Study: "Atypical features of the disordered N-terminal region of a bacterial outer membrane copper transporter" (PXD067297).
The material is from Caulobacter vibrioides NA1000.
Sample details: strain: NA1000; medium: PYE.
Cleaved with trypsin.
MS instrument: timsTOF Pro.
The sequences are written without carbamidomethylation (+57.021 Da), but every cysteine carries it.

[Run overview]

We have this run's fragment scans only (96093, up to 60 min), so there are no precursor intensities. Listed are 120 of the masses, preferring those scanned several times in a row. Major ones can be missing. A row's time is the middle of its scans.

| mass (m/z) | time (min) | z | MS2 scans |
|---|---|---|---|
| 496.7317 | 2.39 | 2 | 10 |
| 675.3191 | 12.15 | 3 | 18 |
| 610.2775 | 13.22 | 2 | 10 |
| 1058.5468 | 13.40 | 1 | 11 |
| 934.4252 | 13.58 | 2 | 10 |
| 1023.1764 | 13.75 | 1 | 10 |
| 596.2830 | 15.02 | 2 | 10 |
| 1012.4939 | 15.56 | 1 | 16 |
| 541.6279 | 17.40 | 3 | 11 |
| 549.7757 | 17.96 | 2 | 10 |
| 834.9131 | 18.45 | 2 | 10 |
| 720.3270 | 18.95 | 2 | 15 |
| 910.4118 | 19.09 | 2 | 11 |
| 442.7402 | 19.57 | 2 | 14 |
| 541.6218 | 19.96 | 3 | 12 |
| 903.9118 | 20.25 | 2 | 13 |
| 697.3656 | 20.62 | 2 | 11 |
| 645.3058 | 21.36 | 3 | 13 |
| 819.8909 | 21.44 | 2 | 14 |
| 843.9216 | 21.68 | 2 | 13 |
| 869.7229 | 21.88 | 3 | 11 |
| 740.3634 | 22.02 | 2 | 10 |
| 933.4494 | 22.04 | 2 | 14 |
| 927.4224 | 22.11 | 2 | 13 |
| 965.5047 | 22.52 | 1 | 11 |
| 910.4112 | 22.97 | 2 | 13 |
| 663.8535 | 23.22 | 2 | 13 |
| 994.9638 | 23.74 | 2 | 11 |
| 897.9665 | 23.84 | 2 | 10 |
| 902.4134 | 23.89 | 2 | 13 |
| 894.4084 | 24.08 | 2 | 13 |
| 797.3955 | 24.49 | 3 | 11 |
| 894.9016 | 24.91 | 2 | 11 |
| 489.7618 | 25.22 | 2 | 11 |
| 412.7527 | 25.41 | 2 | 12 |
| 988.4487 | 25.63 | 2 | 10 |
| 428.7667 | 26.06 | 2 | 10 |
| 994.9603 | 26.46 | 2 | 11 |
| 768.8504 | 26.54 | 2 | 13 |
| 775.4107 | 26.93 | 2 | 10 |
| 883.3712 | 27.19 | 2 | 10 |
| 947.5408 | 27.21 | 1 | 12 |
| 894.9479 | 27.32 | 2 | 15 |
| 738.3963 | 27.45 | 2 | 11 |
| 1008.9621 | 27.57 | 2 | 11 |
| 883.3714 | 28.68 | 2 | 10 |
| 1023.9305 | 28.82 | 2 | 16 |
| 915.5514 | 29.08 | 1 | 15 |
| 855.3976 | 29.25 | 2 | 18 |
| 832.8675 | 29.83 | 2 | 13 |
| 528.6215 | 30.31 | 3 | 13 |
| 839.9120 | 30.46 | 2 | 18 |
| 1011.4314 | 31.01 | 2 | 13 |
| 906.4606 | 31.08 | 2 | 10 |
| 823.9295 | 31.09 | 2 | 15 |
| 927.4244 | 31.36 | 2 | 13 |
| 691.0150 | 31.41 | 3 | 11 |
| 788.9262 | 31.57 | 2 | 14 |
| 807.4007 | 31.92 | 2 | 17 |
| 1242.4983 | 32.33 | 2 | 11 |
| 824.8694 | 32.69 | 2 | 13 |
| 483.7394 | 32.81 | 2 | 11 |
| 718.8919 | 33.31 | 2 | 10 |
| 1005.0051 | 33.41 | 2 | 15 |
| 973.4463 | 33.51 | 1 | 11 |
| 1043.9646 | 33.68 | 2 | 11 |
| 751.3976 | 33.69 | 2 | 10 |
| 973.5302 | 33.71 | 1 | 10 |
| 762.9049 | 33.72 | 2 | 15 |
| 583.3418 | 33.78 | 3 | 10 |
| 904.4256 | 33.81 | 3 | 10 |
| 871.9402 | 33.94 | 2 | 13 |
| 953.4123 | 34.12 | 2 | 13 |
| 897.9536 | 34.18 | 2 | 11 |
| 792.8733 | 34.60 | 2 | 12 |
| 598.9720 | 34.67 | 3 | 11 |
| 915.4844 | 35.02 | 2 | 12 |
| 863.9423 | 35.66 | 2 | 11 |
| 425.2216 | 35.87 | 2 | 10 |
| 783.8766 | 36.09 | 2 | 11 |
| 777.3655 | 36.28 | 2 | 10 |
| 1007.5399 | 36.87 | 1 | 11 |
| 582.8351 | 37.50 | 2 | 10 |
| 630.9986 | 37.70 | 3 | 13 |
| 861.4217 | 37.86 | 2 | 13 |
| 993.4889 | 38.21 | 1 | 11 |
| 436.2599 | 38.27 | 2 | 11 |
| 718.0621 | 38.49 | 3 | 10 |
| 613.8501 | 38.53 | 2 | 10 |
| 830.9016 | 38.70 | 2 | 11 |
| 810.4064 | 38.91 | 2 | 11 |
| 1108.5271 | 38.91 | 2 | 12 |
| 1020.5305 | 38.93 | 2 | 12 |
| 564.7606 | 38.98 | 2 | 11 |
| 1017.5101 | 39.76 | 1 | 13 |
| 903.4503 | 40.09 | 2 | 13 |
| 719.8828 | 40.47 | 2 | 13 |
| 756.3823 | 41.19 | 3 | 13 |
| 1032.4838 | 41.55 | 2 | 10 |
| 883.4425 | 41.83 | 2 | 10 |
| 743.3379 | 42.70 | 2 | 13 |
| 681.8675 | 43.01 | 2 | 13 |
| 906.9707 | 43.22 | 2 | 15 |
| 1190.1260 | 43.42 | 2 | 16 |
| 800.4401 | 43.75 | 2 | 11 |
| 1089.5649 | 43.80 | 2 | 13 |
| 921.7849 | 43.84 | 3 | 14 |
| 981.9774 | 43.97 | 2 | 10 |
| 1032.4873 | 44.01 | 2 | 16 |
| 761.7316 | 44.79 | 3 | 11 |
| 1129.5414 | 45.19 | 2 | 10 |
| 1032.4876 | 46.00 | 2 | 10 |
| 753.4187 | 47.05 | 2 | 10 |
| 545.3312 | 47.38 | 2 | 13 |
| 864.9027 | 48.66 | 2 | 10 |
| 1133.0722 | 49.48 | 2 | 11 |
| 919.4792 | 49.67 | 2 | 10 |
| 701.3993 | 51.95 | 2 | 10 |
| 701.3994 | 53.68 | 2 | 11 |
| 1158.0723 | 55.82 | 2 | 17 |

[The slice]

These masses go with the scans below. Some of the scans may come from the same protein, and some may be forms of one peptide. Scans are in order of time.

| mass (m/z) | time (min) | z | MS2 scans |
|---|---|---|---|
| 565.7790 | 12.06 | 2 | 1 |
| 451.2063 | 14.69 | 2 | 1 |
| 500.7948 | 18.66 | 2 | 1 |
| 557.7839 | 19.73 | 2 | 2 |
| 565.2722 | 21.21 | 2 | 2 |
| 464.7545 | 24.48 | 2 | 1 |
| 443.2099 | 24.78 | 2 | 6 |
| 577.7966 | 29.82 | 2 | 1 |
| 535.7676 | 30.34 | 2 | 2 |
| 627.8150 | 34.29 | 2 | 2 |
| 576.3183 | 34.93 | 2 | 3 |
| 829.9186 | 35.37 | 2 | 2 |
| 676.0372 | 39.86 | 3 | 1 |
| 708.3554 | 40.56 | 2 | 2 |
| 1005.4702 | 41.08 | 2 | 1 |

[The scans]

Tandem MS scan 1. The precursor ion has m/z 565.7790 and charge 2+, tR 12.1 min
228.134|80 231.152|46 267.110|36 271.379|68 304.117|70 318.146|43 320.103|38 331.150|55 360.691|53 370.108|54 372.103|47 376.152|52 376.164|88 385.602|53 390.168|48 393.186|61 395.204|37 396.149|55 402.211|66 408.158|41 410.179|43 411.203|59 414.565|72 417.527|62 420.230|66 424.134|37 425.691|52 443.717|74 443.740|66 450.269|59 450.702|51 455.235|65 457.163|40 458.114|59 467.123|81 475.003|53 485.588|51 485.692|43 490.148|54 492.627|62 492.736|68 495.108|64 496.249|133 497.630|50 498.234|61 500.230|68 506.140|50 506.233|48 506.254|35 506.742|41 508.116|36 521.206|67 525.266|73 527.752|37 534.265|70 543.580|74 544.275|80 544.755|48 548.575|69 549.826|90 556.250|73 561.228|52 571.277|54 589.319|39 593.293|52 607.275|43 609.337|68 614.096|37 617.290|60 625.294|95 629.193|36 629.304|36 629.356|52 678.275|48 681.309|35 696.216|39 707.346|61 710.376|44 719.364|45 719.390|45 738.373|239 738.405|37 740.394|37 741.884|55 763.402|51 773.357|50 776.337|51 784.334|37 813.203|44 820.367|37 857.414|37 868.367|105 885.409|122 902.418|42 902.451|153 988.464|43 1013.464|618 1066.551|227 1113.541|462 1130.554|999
Best match: TKEHEIM[Oxidation]QV (secure)
From: Ribosome-recycling factor (frr, B8GWS0)
Annotation:
393.186: y3 +M[Oxidation]QV
506.254: y4 +I
496.249: b4
625.294: b5 +E
738.373: b6 +I
885.409: b7 +M[Oxidation]
1013.464: b8 +Q
228.134: y2-H2O
376.152: y3-NH3
617.290: y5-H2O
506.742: y8-NH3 2+
607.275: b5-H2O
360.691: b6-H2O 2+
868.367: b7-NH3
498.234: b8-H2O 2+
710.376: a6
857.414: a7
390.168: int(EIM[Oxidation])
395.204: int(KEH)
396.149: int(EHE)

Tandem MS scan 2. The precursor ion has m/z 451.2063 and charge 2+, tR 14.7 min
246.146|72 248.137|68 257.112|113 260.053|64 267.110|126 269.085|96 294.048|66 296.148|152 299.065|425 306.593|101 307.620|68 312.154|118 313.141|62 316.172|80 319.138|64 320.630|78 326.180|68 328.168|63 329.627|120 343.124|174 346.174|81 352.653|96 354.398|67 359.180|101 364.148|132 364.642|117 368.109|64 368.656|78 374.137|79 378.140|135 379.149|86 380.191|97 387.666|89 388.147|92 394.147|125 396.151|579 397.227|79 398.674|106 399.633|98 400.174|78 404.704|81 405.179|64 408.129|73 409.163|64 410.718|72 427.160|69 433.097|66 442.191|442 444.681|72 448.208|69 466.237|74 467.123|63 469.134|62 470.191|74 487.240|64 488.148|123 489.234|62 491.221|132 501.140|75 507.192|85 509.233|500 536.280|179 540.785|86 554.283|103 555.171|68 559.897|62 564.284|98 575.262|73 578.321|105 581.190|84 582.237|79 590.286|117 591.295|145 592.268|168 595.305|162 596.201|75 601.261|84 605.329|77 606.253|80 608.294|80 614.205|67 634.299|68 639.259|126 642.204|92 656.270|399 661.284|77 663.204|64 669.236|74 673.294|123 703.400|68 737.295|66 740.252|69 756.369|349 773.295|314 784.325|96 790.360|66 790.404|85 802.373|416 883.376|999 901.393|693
Compared with scan 1, the neutral mass is about 229.15 Da lighter. Shifted by that mass: that scan's b4 to 267.110 (b2 here), b5 to 396.151 (b3 here), b6 to 509.233 (b4 here), b7 to 656.270 (b5 here), b8 to 784.325 (b6 here).
Best match: EHEIM[Oxidation]QV (secure)
From: Ribosome-recycling factor (frr, B8GWS0)
Annotation:
246.146: y2 +QV
267.110: b2 +EH
396.151: b3 +E
509.233: b4 +I
656.270: b5 +M[Oxidation]
784.325: b6 +Q
489.234: y4-NH3
378.140: b3-H2O
491.221: b4-H2O
592.268: b5-CH4SO

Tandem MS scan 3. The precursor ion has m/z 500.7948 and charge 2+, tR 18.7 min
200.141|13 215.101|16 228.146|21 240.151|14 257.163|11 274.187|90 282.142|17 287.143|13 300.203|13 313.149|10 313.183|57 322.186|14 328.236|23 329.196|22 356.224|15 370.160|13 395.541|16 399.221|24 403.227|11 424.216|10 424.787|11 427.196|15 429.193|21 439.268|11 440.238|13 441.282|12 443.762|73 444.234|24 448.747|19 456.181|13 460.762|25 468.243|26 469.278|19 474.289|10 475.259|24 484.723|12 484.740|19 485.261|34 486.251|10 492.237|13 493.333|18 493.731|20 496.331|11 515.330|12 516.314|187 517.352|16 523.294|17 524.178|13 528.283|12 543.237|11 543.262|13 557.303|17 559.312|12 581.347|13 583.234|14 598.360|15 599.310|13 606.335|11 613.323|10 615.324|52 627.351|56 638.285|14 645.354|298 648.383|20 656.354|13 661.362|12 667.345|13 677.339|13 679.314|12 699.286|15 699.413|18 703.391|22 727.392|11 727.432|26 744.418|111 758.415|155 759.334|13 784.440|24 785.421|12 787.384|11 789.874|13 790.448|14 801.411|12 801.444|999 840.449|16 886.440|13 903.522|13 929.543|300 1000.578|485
Best match: AKGVELEVR (secure)
From: TonB dependent receptor (CCNA_02743, A0A0H3C9W4)
Annotation:
274.187: y2 +VR
403.227: y3 +E
516.314: y4 +L
645.354: y5 +E
744.418: y6 +V
801.444: y7 +G
929.543: y8 +K
200.141: b2 +AK
257.163: b3 +G
356.224: b4 +V
598.360: b6 +EL
727.392: b7 +E
627.351: y5-H2O
468.243: b5-NH3
328.236: a4
1000.578: parent
399.221: int(GVEL)

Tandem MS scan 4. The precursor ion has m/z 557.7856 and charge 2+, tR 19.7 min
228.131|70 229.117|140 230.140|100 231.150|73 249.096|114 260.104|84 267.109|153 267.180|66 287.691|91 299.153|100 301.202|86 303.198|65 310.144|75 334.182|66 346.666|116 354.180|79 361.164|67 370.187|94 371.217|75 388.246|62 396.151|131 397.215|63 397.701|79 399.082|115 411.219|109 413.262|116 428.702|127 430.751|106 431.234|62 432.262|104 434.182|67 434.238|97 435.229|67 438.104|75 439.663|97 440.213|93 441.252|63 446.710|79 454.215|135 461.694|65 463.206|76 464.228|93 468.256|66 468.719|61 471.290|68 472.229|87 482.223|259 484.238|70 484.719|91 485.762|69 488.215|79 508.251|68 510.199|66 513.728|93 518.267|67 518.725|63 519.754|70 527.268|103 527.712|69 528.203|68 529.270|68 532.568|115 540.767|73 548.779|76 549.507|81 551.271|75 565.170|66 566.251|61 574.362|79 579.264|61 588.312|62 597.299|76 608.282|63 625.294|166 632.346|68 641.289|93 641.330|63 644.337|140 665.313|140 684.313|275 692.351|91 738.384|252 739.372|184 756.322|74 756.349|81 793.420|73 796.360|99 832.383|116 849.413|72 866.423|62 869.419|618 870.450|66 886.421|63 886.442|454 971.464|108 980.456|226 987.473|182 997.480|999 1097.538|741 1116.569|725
Compared with scan 1, this peptide measures about 15.99 Da lighter. The peaks in common include that scan's b5 and b6. Moved by the same mass: that scan's b7 to 869.419, b8 to 997.480.
Best match: TKEHEIMQV (probable)
From: Ribosome-recycling factor (frr, B8GWS0)
Annotation:
625.294: b5
738.384: b6 +I
869.419: b7 +M
997.480: b8 +Q
229.117: y2-NH3
980.456: b8-NH3
597.299: a5
548.779: parent-H2O 2+
Probable co-eluting peptide: KGVFPDMGHK/2 at m/z 558.29, with b4 432.262, b6 644.337, y6 684.313, y9 987.473

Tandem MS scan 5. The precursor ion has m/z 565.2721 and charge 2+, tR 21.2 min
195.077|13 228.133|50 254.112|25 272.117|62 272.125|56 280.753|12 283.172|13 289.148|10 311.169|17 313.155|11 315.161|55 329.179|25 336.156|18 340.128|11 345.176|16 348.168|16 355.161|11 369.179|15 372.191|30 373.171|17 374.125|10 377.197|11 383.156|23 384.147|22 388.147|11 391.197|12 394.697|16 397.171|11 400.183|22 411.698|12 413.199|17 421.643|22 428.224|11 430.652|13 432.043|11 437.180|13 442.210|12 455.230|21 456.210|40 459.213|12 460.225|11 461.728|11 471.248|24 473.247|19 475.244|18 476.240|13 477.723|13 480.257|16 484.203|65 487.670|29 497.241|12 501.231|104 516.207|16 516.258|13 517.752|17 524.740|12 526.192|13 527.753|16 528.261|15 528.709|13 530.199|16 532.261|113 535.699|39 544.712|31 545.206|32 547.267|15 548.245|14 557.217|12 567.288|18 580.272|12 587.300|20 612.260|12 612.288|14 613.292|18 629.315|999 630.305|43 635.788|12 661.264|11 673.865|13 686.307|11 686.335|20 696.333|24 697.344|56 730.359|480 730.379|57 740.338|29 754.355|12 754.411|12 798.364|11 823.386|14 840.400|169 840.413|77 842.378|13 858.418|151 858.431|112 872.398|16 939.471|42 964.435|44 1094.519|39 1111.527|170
Best match: GDVQTPGWNR (secure)
From: TonB dependent receptor (CCNA_02743, A0A0H3C9W4)
Annotation:
475.244: y3 +WNR
532.261: y4 +G
629.315: y5 +P
315.161: y5 2+
730.359: y6 +T
858.418: y7 +Q
272.125: b3 +GDV
400.183: b4 +Q
501.231: b5 +T
612.288: y5-NH3
840.413: y7-H2O
939.471: y8-H2O
527.753: y9-H2O 2+
254.112: b3-H2O
383.156: b4-NH3
484.203: b5-NH3
580.272: b6-H2O
823.386: b8-H2O
228.133: int(VQ)
442.210: int(TPGW)

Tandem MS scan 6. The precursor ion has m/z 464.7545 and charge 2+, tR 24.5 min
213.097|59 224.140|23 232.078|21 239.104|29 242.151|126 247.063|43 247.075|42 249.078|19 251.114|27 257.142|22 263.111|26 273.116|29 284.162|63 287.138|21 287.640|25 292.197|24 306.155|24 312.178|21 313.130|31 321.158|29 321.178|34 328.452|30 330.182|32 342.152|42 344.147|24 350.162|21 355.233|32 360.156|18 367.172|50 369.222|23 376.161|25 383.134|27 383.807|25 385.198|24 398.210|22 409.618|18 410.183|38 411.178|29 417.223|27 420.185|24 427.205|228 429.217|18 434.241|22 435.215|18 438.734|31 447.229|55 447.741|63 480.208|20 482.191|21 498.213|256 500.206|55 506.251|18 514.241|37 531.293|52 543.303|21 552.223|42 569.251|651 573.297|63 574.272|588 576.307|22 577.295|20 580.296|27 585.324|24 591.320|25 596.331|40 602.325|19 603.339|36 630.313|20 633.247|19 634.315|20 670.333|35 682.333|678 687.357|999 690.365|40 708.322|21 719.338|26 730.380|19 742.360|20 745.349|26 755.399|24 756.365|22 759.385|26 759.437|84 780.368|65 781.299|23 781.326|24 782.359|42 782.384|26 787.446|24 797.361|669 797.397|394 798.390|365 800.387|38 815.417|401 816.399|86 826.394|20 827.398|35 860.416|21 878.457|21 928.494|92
Best match: LQLFHDR (probable)
From: TonB dependent receptor (CCNA_02743, A0A0H3C9W4)
Annotation:
427.205: y3 +HDR
574.272: y4 +F
287.640: y4 2+
687.357: y5 +L
815.417: y6 +Q
242.151: b2 +LQ
355.233: b3 +L
273.116: y2-NH3
410.183: y3-NH3
670.333: y5-NH3
797.397: y6-H2O
798.390: y6-NH3
224.140: b2-H2O
928.494: parent

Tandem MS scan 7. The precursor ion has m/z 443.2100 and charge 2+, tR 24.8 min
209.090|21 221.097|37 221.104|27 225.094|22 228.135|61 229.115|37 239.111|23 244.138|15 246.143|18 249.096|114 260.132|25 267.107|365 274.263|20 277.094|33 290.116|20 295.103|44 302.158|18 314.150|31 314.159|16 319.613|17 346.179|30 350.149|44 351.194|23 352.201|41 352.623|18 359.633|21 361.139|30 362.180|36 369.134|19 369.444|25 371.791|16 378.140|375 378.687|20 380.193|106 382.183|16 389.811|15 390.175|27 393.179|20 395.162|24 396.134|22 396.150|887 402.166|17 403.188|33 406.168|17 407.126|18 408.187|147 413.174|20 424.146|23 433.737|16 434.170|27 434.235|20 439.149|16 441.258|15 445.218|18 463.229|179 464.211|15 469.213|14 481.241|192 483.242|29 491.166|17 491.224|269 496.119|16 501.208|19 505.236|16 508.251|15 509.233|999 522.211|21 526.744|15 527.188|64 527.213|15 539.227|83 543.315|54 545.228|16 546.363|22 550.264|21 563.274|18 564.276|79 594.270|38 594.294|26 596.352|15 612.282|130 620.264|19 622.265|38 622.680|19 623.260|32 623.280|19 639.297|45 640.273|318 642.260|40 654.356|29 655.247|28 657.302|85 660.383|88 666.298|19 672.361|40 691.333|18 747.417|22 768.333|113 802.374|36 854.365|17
Compared with scan 2, this peptide measures about 15.99 Da lighter. Recurring here: that scan's b2, b3, b4 and y2. Shifted by that mass: that scan's b5 to 640.273, b6 to 768.333.
Best match: EHEIMQV (secure)
From: Ribosome-recycling factor (frr, B8GWS0)
Annotation:
246.143: y2 +QV
378.687: y6 2+
267.107: b2 +EH
396.150: b3 +E
509.233: b4 +I
640.273: b5 +M
768.333: b6 +Q
228.135: y2-H2O
229.115: y2-NH3
249.096: b2-H2O
378.140: b3-H2O
491.224: b4-H2O
622.265: b5-H2O
239.111: a2
481.241: a4
612.282: a5
362.180: int(HEI-H2O)
380.193: int(HEI)

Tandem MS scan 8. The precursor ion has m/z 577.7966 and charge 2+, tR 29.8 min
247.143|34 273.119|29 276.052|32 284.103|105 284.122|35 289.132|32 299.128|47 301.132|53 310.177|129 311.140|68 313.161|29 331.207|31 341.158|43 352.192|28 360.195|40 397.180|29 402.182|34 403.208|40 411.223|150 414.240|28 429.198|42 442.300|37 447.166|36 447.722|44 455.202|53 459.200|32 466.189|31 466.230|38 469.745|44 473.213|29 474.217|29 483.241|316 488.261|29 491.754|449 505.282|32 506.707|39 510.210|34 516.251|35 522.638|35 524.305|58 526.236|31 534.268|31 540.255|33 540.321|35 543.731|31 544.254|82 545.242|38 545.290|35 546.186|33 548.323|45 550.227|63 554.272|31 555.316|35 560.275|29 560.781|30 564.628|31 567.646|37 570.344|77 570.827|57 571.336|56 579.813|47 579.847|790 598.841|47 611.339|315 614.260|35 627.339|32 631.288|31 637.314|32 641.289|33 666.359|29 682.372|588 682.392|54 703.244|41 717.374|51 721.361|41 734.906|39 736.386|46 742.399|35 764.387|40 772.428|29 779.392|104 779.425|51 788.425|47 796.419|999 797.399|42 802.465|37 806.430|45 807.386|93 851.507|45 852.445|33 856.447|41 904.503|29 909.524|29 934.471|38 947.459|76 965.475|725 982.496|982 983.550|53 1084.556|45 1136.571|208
Best match: ATWNASLTYK (secure)
From: TonB dependent receptor (CCNA_02743, A0A0H3C9W4)
Annotation:
310.177: y2 +YK
411.223: y3 +T
524.305: y4 +L
611.339: y5 +S
682.372: y6 +A
796.419: y7 +N
982.496: y8 +W
491.754: y8 2+
473.213: b4
544.254: b5 +A
631.288: b6 +S
779.392: y7-NH3
965.475: y8-NH3
483.241: y8-NH3 2+
341.158: b3-H2O
455.202: b4-H2O
526.236: b5-H2O
614.260: b6-NH3
273.119: int(NAS)
301.132: int(WN)
459.200: int(WNAS)

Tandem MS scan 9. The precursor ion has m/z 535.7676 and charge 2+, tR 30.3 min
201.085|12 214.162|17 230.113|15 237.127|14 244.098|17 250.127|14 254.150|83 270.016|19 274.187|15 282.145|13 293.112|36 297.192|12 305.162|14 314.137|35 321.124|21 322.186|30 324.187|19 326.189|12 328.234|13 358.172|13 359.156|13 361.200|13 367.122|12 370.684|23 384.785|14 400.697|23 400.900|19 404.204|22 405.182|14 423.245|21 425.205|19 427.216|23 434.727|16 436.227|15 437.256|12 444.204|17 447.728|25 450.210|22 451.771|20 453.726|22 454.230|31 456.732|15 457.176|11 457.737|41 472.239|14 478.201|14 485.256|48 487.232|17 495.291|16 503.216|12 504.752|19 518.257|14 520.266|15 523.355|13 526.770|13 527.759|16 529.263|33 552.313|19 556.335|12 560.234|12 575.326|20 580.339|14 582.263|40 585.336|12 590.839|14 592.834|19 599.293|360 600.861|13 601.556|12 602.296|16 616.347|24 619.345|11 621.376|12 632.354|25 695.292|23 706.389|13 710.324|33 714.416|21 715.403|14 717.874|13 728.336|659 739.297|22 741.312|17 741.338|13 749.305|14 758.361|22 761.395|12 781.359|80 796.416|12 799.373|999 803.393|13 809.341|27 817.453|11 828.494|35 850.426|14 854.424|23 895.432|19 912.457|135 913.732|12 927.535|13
Best match: GTLAENYFR (secure)
From: TonB dependent receptor (CCNA_02743, A0A0H3C9W4)
Annotation:
322.186: y2 +FR
599.293: y4 +NY
728.336: y5 +E
799.373: y6 +A
912.457: y7 +L
456.732: y7 2+
472.239: b5
305.162: y2-NH3
582.263: y4-NH3
710.324: y5-H2O
781.359: y6-H2O
895.432: y7-NH3
447.728: y7-H2O 2+
254.150: b3-H2O
454.230: b5-H2O
201.085: int(AE)

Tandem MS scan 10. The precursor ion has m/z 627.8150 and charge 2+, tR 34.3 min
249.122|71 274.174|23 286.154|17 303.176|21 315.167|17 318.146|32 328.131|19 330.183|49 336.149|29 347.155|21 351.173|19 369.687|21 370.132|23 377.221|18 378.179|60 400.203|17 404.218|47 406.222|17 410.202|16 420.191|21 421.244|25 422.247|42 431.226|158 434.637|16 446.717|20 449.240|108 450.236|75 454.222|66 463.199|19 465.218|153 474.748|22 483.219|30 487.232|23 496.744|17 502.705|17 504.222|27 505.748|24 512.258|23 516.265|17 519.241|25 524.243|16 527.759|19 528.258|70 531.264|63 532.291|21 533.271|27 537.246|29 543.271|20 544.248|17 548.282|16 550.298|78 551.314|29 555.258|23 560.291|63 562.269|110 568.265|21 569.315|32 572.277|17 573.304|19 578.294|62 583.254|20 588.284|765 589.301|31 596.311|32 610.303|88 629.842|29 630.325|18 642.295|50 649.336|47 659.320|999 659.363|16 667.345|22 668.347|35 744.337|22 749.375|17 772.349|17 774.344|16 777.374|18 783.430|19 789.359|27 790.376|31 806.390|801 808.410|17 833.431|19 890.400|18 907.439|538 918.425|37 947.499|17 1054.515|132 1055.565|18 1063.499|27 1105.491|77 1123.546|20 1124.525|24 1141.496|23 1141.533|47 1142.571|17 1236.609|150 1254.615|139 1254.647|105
Best match: LSFTFAGNNQR (secure)
From: TonB dependent receptor (CCNA_02743, A0A0H3C9W4)
Annotation:
303.176: y2 +QR
531.264: y4 +NN
588.284: y5 +G
659.320: y6 +A
806.390: y7 +F
907.439: y8 +T
454.222: y8 2+
1054.515: y9 +F
527.759: y9 2+
1141.533: y10 +S
449.240: b4
596.311: b5 +F
667.345: b6 +A
286.154: y2-NH3
642.295: y6-NH3
789.359: y7-NH3
890.400: y8-NH3
519.241: y9-NH3 2+
1124.525: y10-NH3
562.269: y10-H2O 2+
330.183: b3-H2O
431.226: b4-H2O
578.294: b5-H2O
649.336: b6-H2O
421.244: a4
1254.615: parent
249.122: int(FT)

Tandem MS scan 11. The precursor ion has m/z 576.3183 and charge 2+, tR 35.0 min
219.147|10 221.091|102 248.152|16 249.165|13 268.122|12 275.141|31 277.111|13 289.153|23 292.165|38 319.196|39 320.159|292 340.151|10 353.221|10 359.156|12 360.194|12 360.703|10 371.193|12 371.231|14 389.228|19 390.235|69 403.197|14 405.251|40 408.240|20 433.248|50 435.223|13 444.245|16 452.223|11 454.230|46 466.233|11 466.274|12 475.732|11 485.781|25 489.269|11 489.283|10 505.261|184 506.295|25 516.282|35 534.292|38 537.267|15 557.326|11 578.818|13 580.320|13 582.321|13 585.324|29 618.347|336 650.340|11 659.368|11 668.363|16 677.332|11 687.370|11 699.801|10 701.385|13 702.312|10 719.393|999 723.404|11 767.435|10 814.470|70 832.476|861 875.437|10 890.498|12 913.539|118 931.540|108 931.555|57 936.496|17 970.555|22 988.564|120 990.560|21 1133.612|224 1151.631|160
Best match: YGVLTLDAATK (secure)
From: TonB dependent receptor (CCNA_02743, A0A0H3C9W4)
Annotation:
319.196: y3 +ATK
390.235: y4 +A
505.261: y5 +D
618.347: y6 +L
719.393: y7 +T
360.194: y7 2+
832.476: y8 +L
931.540: y9 +V
466.274: y9 2+
988.564: y10 +G
221.091: b2 +YG
320.159: b3 +V
433.248: b4 +L
534.292: b5 +T
701.385: y7-H2O
814.470: y8-H2O
913.539: y9-H2O
970.555: y10-H2O
485.781: y10-H2O 2+
516.282: b5-H2O
292.165: a3
405.251: a4
506.295: a5
1151.631: parent
359.156: int(DAAT)
371.193: int(LDAA)
371.231: int(GVLT)

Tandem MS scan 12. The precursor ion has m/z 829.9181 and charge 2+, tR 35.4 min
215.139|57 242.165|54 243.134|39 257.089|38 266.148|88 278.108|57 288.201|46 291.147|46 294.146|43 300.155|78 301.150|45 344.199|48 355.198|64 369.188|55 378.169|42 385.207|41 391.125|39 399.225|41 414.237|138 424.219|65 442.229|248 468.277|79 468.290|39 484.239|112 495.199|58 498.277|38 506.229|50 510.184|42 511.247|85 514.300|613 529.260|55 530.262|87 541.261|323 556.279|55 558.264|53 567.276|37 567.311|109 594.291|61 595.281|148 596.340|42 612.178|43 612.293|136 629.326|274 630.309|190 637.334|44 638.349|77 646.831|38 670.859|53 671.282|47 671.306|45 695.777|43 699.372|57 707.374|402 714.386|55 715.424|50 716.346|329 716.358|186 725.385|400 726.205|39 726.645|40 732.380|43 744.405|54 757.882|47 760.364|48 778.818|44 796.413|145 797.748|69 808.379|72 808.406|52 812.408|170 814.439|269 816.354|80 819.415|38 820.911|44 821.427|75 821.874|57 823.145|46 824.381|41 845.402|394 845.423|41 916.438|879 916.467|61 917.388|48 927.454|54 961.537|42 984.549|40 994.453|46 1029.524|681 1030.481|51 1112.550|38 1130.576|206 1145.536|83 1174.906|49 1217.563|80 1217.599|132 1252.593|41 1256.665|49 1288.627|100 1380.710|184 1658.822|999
Best match: AGELASTIAESDPELR (secure)
From: histidine kinase (cenK, A0A0H3C509)
Annotation:
288.201: y2 +LR
514.300: y4 +PE
629.326: y5 +D
716.358: y6 +S
845.402: y7 +E
916.438: y8 +A
1029.524: y9 +I
1130.576: y10 +T
1217.599: y11 +S
1288.627: y12 +A
442.229: b5
529.260: b6 +S
630.309: b7 +T
814.439: b9 +IA
1145.536: b12 +ESD
1112.550: y10-H2O
424.219: b5-H2O
511.247: b6-H2O
612.293: b7-H2O
725.385: b8-H2O
796.413: b9-H2O
414.237: a5
820.911: parent-H2O 2+
1658.822: parent
215.139: int(TI)
243.134: int(EL)
300.155: int(GEL)

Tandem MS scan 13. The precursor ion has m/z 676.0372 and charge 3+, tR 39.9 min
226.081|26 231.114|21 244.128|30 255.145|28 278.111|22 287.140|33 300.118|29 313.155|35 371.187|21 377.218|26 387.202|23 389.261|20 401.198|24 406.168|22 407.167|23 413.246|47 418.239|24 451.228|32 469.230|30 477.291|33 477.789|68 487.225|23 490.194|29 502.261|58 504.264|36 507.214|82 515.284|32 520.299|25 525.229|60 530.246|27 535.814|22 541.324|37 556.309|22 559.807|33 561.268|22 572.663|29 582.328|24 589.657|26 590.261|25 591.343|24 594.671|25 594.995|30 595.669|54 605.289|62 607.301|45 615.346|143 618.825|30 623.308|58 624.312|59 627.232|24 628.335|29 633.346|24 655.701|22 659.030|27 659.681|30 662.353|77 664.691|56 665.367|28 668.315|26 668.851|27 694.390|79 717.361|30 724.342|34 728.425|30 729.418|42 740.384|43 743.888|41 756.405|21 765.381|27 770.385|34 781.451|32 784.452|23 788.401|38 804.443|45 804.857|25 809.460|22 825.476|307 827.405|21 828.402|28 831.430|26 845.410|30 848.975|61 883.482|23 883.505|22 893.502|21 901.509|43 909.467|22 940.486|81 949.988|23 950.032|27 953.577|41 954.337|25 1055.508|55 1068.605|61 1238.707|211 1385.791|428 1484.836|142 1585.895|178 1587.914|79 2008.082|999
Best match: QPSQTVFGIDKPLIETPR (secure)
From: TonB dependent receptor (CCNA_02743, A0A0H3C9W4)
Annotation:
502.261: y4
615.346: y5 +I
728.425: y6 +L
825.476: y7 +P
413.246: y7 2+
953.577: y8 +K
477.291: y8 2+
1068.605: y9 +D
591.343: y10 2+ +I
1238.707: y11 +G
1385.791: y12 +F
1484.836: y13 +V
1585.895: y14 +T
633.346: y17 3+ +PSQ
313.155: b3 +QPS
788.401: b7
845.410: b8 +G
255.145: y2-NH3
784.452: y14-H2O 2+
848.975: y15-NH3 2+
525.229: b5-NH3
623.308: b6-H2O
770.385: b7-H2O
827.405: b8-H2O
828.402: b8-NH3
940.486: b9-H2O
1055.508: b10-H2O

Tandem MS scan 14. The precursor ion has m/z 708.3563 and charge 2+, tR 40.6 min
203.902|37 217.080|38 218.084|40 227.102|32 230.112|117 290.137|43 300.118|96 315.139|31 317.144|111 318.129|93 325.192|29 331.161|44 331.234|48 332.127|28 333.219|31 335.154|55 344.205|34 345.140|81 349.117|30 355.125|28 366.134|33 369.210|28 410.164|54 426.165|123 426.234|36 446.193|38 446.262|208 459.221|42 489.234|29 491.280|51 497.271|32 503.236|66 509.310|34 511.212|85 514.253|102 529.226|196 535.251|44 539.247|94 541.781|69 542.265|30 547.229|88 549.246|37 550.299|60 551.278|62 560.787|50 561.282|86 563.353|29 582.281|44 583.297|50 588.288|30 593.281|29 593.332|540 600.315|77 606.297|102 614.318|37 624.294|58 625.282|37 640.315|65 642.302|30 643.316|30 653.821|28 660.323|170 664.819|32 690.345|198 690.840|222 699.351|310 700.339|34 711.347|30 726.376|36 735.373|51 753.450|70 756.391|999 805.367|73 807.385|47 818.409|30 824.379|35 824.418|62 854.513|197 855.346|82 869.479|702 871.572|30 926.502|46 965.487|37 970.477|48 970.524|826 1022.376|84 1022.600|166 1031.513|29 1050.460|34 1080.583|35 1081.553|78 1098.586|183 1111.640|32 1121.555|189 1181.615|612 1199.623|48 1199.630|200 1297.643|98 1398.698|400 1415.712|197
Best match: TDTQTLYFDLAK (secure)
From: TonB dependent receptor (CCNA_02743, A0A0H3C9W4)
Annotation:
331.234: y3 +LAK
446.262: y4 +D
593.332: y5 +F
756.391: y6 +Y
869.479: y7 +L
970.524: y8 +T
1098.586: y9 +Q
1199.630: y10 +T
600.315: y10 2+
217.080: b2 +TD
318.129: b3 +T
446.193: b4 +Q
547.229: b5 +T
660.323: b6 +L
426.234: y7-H2O 2+
1080.583: y9-H2O
1081.553: y9-NH3
1181.615: y10-H2O
1297.643: y11-NH3
300.118: b3-H2O
529.226: b5-H2O
642.302: b6-H2O
805.367: b7-H2O
290.137: a3
699.351: parent-H2O 2+
1415.712: parent
230.112: int(TQ)
331.161: int(TQT)
345.140: int(DTQ)
426.165: int(YFD)
539.247: int(LYFD)

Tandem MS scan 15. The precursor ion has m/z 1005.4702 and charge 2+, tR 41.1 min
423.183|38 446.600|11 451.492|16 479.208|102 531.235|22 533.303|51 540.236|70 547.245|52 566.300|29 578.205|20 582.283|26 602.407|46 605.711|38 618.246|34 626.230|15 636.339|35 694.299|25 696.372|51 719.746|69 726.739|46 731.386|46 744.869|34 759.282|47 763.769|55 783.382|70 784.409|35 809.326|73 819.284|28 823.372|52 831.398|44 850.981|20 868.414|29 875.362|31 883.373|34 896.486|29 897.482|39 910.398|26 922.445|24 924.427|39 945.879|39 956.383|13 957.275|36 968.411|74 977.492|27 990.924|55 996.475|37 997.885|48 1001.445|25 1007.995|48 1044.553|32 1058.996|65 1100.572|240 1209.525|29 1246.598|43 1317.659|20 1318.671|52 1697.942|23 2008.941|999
Best match: YSVESQDTGFLSYTVTGR (probable)
From: TonB dependent receptor (CCNA_02743, A0A0H3C9W4)
Annotation:
533.303: y5
696.372: y6 +Y
896.486: y8 +LS
1100.572: y10 +GF
479.208: b4
694.299: b6 +SQ
809.326: b7 +D
1209.525: b11-H2O
996.475: parent-H2O 2+

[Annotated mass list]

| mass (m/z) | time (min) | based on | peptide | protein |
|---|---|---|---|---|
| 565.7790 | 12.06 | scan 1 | TKEHEIM[Oxidation]QV | frr |
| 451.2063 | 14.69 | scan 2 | EHEIM[Oxidation]QV | frr |
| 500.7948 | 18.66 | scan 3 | AKGVELEVR | TonB dependent receptor (A0A0H3C9W4) |
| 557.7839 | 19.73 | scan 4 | TKEHEIMQV | frr |
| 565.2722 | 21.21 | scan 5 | GDVQTPGWNR | TonB dependent receptor (A0A0H3C9W4) |
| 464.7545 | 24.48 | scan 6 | LQLFHDR | TonB dependent receptor (A0A0H3C9W4) |
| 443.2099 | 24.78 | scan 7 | EHEIMQV | frr |
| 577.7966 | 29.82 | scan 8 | ATWNASLTYK | TonB dependent receptor (A0A0H3C9W4) |
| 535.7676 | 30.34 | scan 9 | GTLAENYFR | TonB dependent receptor (A0A0H3C9W4) |
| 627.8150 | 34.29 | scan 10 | LSFTFAGNNQR | TonB dependent receptor (A0A0H3C9W4) |
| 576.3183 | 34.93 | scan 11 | YGVLTLDAATK | TonB dependent receptor (A0A0H3C9W4) |
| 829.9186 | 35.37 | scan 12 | AGELASTIAESDPELR | cenK |
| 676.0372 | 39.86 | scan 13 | QPSQTVFGIDKPLIETPR | TonB dependent receptor (A0A0H3C9W4) |
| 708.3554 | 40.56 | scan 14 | TDTQTLYFDLAK | TonB dependent receptor (A0A0H3C9W4) |
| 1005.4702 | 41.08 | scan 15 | YSVESQDTGFLSYTVTGR | TonB dependent receptor (A0A0H3C9W4) |

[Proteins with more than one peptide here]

- Scans 1, 2, 4 and 7: 2 peptides of Ribosome-recycling factor (frr, B8GWS0). These scans cover residues 180-188 of its 188 residues.
- Scans 3, 5, 6, 8, 9, 10, 11, 13, 14 and 15: 10 peptides of TonB dependent receptor (CCNA_02743, A0A0H3C9W4). These scans cover residues 53-70, 83-93, 114-122, 261-270, 352-363, 373-379, 507-524, 532-541, 624-632 and 639-649 of its 802 residues.